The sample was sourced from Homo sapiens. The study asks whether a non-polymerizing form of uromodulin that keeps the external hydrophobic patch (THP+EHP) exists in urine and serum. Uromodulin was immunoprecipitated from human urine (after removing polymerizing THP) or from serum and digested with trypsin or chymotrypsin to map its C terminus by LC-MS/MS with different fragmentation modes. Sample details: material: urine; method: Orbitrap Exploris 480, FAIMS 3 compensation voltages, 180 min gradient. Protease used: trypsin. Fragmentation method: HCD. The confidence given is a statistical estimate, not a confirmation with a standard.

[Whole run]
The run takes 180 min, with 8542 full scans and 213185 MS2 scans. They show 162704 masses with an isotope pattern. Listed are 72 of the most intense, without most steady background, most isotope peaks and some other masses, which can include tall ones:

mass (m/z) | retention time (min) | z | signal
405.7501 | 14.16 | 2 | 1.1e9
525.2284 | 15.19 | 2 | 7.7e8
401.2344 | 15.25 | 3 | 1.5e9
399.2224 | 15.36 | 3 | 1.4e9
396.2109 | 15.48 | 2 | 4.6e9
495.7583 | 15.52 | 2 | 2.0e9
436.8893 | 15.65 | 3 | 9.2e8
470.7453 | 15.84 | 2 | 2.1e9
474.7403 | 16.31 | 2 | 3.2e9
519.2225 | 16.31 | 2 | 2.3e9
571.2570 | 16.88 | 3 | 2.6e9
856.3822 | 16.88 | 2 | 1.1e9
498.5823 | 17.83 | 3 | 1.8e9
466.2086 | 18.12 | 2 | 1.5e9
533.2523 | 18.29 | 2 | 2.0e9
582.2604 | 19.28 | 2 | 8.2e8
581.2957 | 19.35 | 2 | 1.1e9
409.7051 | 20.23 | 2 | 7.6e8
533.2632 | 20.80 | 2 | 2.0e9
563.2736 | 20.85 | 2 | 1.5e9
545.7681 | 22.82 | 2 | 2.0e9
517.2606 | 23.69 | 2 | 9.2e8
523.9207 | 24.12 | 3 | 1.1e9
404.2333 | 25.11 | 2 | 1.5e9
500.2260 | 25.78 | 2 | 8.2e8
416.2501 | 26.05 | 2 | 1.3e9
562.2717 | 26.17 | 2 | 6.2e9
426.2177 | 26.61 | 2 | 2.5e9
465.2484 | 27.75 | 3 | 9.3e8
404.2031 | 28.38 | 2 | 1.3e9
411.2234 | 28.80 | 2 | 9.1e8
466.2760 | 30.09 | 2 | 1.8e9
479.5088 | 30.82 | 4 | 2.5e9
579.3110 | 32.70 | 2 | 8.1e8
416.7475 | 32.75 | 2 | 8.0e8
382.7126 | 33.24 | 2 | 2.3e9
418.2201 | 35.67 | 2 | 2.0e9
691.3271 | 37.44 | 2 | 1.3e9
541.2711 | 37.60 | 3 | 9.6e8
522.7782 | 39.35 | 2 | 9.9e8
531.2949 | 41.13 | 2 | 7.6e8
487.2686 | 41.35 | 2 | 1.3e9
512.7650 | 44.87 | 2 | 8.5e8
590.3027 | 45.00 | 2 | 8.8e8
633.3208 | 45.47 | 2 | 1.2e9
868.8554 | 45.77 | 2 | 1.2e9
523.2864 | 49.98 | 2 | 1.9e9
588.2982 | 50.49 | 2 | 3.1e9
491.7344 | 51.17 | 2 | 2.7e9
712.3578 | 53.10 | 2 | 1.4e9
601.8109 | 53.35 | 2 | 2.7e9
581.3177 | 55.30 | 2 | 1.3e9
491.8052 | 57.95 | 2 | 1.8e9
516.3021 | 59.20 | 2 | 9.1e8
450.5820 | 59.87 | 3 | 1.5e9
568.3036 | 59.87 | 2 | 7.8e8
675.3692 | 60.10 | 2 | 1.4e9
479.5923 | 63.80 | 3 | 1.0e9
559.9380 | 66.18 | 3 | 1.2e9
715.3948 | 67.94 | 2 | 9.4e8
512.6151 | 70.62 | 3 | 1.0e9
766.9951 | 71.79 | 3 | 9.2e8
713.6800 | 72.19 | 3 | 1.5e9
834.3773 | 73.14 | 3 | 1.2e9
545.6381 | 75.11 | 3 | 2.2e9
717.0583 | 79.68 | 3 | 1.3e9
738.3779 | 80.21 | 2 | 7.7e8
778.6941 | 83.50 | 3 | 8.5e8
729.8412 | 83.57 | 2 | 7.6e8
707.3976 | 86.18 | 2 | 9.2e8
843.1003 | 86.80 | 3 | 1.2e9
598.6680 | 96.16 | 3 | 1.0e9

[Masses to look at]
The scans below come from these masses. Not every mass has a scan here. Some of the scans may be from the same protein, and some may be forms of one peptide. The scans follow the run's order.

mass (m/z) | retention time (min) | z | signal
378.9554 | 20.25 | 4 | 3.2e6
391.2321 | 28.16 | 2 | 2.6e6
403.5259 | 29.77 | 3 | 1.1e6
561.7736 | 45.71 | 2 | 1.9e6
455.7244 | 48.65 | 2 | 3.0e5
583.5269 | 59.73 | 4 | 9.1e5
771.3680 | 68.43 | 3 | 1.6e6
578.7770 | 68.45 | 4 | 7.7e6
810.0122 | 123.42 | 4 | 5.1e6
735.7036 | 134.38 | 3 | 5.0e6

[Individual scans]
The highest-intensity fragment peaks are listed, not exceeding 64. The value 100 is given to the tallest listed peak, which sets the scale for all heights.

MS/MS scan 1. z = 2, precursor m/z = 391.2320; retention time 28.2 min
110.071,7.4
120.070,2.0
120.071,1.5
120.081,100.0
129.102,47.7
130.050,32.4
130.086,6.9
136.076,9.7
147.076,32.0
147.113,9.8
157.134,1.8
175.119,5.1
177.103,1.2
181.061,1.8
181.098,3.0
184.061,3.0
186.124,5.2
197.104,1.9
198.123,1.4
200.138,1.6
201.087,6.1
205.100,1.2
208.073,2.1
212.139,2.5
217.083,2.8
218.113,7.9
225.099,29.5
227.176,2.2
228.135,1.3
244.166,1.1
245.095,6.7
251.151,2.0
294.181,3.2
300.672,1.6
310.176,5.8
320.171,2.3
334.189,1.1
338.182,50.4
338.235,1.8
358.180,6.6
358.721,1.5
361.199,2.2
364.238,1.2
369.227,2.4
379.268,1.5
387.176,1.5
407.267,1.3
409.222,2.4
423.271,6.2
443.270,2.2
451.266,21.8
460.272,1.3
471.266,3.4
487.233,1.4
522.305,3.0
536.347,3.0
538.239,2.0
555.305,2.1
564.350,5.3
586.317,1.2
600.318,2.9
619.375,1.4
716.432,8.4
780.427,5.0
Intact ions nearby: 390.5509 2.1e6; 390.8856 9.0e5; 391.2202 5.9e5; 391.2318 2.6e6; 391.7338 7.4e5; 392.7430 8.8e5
Peak annotations:
y1+ +Q 147.076
y2+ +A 218.113
b2+ +SH 225.099
b3+ +L 338.182
b4+ +I 451.266
b5+ +I 564.350
y1-NH3+ 130.050
y2-NH3+ 201.087
b3-H2O+ 320.171
a2+ 197.104
a4+ 423.271
immonium H 110.071
Interpretation: SHLIIAQ
Estimated probability: 0.95
From: Biotinidase (BTD, P43251)

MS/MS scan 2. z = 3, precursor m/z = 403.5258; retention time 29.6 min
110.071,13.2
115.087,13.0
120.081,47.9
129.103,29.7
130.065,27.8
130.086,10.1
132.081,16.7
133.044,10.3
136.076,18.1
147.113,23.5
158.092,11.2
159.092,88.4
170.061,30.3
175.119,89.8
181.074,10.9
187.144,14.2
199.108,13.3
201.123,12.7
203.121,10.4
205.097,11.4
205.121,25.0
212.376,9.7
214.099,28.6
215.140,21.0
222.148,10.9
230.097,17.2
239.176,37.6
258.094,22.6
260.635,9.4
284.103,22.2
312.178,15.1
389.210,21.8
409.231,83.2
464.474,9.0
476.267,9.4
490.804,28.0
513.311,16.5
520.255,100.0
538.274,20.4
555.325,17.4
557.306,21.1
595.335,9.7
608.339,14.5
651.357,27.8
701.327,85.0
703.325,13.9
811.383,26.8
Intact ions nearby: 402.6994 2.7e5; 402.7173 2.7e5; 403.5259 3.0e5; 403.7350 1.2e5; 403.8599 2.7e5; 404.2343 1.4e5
Peak annotations:
y1+ +R 175.119
y2+ +H 312.178
y3+ +P 409.231
y3++ 205.121
y4+ +E 538.274
y5+ +L 651.357
y6+ +C[+57.0215] 811.383
y1-NH3+ 158.092
y4-H2O++ 260.635
b2-NH3+ 284.103
immonium H 110.071
immonium C(cam) 133.044
immonium W 159.092
Interpretation: WNPC[+57.0215]LEPHR
Estimated probability: 0.99
From: Biotinidase (BTD, P43251)

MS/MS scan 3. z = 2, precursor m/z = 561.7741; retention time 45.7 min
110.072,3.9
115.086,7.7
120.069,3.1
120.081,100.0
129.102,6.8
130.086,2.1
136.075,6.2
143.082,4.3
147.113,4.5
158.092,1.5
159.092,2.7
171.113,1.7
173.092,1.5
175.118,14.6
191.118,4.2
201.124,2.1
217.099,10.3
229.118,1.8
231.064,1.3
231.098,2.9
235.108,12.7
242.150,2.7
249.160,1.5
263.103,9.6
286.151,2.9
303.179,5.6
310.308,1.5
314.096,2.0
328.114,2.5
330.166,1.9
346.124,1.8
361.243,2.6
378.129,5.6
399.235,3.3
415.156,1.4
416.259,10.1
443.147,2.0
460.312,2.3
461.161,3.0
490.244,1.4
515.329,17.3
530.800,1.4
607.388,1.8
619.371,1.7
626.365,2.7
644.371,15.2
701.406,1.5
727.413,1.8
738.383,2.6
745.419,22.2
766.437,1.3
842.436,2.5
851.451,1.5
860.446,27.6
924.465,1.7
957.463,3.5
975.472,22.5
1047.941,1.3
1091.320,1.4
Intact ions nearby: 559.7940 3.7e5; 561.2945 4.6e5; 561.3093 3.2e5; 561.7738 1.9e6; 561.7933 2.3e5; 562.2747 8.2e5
Peak annotations:
y1+ +R 175.118
y2+ +Q 303.179
y3+ +L 416.259
y4+ +V 515.329
y5+ +E 644.371
y6+ +T 745.419
y7+ +D 860.446
y8+ +N[+0.9840] 975.472
b2+ +FN[+0.9840] 263.103
b3+ +D 378.129
y1-NH3+ 158.092
y2-NH3+ 286.151
y3-NH3+ 399.235
y5-H2O+ 626.365
y6-H2O+ 727.413
y7-H2O+ 842.436
y8-H2O+ 957.463
b4-H2O+ 461.161
a2+ 235.108
internal-EV-CO 201.124
internal-EV 229.118
internal-TE 231.098
internal-LQ 242.150
internal-DTE-H2O 328.114
internal-TEV 330.166
internal-DTE 346.124
immonium F 120.081
Interpretation: FN[+0.9840]DTEVLQR
Estimated probability: 0.99
From: Biotinidase (BTD, P43251)

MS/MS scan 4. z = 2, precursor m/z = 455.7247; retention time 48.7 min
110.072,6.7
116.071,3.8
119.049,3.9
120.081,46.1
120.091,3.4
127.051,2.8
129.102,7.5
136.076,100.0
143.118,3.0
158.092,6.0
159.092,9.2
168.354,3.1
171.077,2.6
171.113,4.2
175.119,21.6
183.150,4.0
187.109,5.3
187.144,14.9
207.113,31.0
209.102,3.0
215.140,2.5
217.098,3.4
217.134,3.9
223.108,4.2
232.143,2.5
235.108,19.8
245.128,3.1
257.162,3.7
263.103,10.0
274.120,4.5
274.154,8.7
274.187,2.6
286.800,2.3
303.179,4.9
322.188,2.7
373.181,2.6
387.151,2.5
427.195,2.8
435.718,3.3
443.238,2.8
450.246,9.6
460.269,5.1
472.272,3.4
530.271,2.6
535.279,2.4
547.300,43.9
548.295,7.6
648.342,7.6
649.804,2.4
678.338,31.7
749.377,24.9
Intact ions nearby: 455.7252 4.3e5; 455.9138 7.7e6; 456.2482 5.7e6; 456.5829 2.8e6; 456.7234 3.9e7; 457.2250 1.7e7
Peak annotations:
y1+ +R 175.119
y2+ +G 232.143
y3+ +A 303.179
y4+ +F 450.246
y5+ +P 547.300
y5++ 274.154
y6+ +T 648.342
b2+ +FD 263.103
y1-NH3+ 158.092
y5-NH3+ 530.271
y7-H2O++ 373.181
a2+ 235.108
immonium F 120.081
Interpretation: FDTPFAGR
Estimated probability: 0.99
From: Biotinidase (BTD, P43251)

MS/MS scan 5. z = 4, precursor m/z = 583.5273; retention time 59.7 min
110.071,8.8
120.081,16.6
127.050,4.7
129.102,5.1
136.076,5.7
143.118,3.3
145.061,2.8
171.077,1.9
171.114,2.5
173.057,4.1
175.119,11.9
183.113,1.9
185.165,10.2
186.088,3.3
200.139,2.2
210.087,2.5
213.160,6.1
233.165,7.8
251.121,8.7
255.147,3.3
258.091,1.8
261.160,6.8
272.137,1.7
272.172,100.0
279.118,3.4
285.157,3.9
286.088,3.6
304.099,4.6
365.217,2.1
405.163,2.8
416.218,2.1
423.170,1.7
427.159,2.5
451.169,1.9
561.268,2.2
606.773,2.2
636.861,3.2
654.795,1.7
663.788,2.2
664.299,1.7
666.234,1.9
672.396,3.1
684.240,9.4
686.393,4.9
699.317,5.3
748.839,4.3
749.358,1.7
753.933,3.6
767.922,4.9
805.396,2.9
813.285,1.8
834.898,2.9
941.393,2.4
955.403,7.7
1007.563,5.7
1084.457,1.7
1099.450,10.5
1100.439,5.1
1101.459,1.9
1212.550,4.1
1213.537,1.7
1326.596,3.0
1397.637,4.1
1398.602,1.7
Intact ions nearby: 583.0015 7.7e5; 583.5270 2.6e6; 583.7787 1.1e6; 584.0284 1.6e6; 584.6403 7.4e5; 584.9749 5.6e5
Peak annotations:
y1+ +R 175.119
y2+ +P 272.172
y5+ +SSD 561.268
y8+ +PC[+57.0215]H 955.403
y9+ +E 1084.457
y10+ +K 1212.550
y10++ 606.773
y15++ 834.898
b2+ +GD 173.057
b3+ +M 304.099
b4+ +F 451.169
y2-NH3+ 255.147
b3-H2O+ 286.088
a2+ 145.061
a4+ 423.170
internal-VA-CO 143.118
internal-VA 171.114
internal-LV-CO 185.165
internal-AN 186.088
internal-LV 213.160
internal-FL-CO 233.165
internal-MF-CO 251.121
internal-PC[+57.0215] 258.091
internal-FL 261.160
internal-MF 279.118
internal-VAN 285.157
internal-GTKE 416.218
internal-HSSD 427.159
immonium H 110.071
immonium F 120.081
Interpretation: GDMFLVANLGTKEPC[+57.0215]HSSDPR
Estimated probability: 0.99
From: Biotinidase (BTD, P43251)

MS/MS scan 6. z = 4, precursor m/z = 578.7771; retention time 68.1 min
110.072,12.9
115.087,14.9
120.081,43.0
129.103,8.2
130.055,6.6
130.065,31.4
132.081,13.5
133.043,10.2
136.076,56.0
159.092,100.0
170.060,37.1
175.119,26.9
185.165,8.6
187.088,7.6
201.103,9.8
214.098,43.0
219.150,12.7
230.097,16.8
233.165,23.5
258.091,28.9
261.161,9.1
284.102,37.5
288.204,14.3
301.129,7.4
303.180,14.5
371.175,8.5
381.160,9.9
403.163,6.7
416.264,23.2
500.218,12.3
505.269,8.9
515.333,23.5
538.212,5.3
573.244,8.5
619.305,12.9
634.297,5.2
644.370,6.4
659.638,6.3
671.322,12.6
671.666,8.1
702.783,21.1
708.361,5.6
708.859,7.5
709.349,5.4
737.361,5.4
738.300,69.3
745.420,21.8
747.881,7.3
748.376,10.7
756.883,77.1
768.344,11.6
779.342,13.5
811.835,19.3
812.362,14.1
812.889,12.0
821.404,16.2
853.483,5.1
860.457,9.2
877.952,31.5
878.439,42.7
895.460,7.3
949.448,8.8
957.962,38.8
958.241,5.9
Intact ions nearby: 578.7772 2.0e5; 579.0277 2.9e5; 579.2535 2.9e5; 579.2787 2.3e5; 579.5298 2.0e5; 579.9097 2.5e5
Relative to scan 3, this peptide measures about 1189.55 Da heavier. The peaks in common include scan 3's y1+, y2+, y3+, y4+, y5+, y6+ and y7+.
Peak annotations:
y1+ +R 175.119
y2+ +Q 303.180
y3+ +L 416.264
y4+ +V 515.333
y5+ +E 644.370
y6+ +T 745.420
y7+ +D 860.457
y11++ 708.361
y12++ +P 756.883
y13++ +E 821.404
y14++ +L 877.952
y15++ +C[+57.0215] 957.962
y16+++ +P 671.322
y17+++ +N 709.349
b2+ +WN 301.129
y12-H2O++ 747.881
y12-NH3++ 748.376
y13-NH3++ 812.889
y15-NH3++ 949.448
b2-NH3+ 284.102
b3-NH3+ 381.160
internal-PC[+57.0215]-CO 230.097
internal-PC[+57.0215] 258.091
internal-PC[+57.0215]L 371.175
internal-C[+57.0215]LE 403.163
internal-PC[+57.0215]LE 500.218
internal-PHRFN[+0.9840]D 768.344
immonium H 110.072
immonium F 120.081
immonium C(cam) 133.043
immonium W 159.092
y11++ iso1 708.859
Interpretation: WNPC[+57.0215]LEPHRFN[+0.9840]DTEVLQR
Estimated probability: 0.90
From: Biotinidase (BTD, P43251)

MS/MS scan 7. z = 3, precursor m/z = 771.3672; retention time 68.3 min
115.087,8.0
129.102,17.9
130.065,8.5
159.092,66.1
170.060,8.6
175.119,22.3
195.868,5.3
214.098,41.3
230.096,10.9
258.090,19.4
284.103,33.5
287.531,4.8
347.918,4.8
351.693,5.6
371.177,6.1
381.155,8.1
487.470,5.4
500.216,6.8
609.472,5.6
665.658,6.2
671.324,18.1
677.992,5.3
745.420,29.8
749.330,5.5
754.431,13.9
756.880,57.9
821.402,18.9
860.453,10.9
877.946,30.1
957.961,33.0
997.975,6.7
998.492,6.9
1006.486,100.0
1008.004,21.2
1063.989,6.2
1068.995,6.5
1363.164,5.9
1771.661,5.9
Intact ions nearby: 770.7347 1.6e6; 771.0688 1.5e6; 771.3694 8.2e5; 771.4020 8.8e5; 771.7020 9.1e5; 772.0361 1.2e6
Same neutral mass as scan 6, at another charge and at about the same time. The peaks in common include that scan's y1+, y6+, y7+, y12++, y13++, y14++, y15++ and y16+++.
Peak annotations:
y1+ +R 175.119
y6+ 745.420
y7+ +D 860.453
y12++ 756.880
y13++ +E 821.402
y14++ +L 877.946
y15++ +C[+57.0215] 957.961
y16++ +P 1006.486
y16+++ 671.324
y16-NH3++ 997.975
b2-NH3+ 284.103
b3-NH3+ 381.155
internal-PC[+57.0215]-CO 230.096
internal-PC[+57.0215] 258.090
internal-PC[+57.0215]L 371.177
internal-PC[+57.0215]LE 500.216
immonium W 159.092
Interpretation: WNPC[+57.0215]LEPHRFN[+0.9840]DTEVLQR
Estimated probability: 0.85
From: Biotinidase (BTD, P43251)

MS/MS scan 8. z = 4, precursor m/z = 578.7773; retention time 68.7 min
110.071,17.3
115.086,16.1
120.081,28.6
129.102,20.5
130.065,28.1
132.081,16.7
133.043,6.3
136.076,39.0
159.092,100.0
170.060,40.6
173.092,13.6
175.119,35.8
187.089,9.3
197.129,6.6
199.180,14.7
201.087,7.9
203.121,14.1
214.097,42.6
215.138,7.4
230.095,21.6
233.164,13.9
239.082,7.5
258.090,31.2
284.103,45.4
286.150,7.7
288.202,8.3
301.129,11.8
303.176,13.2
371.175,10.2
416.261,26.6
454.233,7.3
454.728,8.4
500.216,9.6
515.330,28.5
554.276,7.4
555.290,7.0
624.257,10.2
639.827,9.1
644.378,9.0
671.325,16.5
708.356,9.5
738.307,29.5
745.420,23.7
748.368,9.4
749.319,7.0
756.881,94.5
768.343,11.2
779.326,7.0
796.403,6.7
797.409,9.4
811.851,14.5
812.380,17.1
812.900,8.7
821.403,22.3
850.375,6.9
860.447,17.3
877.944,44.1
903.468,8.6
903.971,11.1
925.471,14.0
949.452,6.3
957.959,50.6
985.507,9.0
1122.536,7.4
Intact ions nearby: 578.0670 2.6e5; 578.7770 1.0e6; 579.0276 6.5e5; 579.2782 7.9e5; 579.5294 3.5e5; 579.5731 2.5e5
Same neutral mass as scan 7, at another charge and at about the same time. The peaks in common include scan 7's y1+, y6+, y7+, y12++, y13++, y14++, y15++ and y16+++.
Peak annotations:
y1+ +R 175.119
y2+ +Q 303.176
y3+ +L 416.261
y4+ +V 515.330
y5+ +E 644.378
y6+ +T 745.420
y7+ +D 860.447
y9+ +FN[+0.9840] 1122.536
y10++ +R 639.827
y11++ +H 708.356
y12++ +P 756.881
y13++ +E 821.403
y14++ +L 877.944
y15++ +C[+57.0215] 957.959
y16+++ +P 671.325
b2+ +WN 301.129
y2-NH3+ 286.150
y12-NH3++ 748.368
y15-NH3++ 949.452
b2-NH3+ 284.103
internal-PC[+57.0215]-CO 230.095
internal-PC[+57.0215] 258.090
internal-PC[+57.0215]L 371.175
internal-PC[+57.0215]LE 500.216
internal-PHRFN[+0.9840]D 768.343
immonium H 110.071
immonium F 120.081
immonium C(cam) 133.043
immonium W 159.092
Interpretation: WNPC[+57.0215]LEPHRFN[+0.9840]DTEVLQR
Estimated probability: 0.95
From: Biotinidase (BTD, P43251)

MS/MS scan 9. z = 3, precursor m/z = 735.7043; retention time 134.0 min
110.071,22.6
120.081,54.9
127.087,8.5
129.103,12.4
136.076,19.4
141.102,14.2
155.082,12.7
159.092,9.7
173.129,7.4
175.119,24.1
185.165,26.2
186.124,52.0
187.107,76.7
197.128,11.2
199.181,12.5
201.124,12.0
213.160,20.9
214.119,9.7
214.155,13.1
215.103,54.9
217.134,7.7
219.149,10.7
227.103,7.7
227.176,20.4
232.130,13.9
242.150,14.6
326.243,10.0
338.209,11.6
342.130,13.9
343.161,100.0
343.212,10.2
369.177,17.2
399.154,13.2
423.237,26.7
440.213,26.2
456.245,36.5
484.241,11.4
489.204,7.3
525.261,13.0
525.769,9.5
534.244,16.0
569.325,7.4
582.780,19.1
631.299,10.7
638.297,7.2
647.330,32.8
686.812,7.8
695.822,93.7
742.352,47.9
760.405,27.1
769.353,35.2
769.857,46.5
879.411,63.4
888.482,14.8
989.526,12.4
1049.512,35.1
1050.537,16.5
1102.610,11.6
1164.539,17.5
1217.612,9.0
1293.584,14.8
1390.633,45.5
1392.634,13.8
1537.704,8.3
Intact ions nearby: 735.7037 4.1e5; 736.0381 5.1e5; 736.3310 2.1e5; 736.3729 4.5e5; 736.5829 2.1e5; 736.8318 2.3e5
Peak annotations:
y1+ +R 175.119
y3+ +FT 423.237
y6+ +GFN[+0.9840] 742.352
y7+ +H 879.411
y7++ 440.213
y9+ +GI 1049.512
y9++ 525.261
y10+ +D 1164.539
y10++ 582.780
y11+ +E 1293.584
y12+ +P 1390.633
y12++ 695.822
y13+ +F 1537.704
y13++ 769.353
b2+ +DV 215.103
b3+ +Q 343.161
b4+ +I 456.245
b5+ +I 569.325
y11-H2O++ 638.297
y12-H2O++ 686.812
a2+ 187.107
internal-IV-CO 185.165
internal-II-CO 199.181
internal-IV 213.160
internal-QI-CO 214.155
internal-PE 227.103
internal-II 227.176
internal-QI 242.150
internal-IIV 326.243
internal-PED 342.130
internal-PEDG 399.154
immonium H 110.071
immonium F 120.081
y13++ iso1 769.857
Interpretation: DVQIIVFPEDGIHGFN[+0.9840]FTR
Estimated probability: 0.95
From: Biotinidase (BTD, P43251)

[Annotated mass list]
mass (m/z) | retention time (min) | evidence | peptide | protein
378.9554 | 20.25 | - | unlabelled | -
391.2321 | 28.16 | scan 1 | SHLIIAQ | BTD
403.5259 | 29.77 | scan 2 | WNPC[+57.0215]LEPHR | BTD
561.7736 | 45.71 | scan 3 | FN[+0.9840]DTEVLQR | BTD
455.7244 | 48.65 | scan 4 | FDTPFAGR | BTD
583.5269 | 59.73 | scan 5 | GDMFLVANLGTKEPC[+57.0215]HSSDPR | BTD
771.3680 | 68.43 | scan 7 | WNPC[+57.0215]LEPHRFN[+0.9840]DTEVLQR | BTD
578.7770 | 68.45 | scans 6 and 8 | WNPC[+57.0215]LEPHRFN[+0.9840]DTEVLQR | BTD
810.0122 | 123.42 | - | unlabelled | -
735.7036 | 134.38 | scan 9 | DVQIIVFPEDGIHGFN[+0.9840]FTR | BTD

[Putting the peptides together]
- Scans 1, 2, 3, 4, 5, 6, 7, 8 and 9: 7 peptides of Biotinidase (BTD, P43251). These scans cover residues 104-122, 140-157, 165-185, 232-239 and 330-336 of its 543 residues.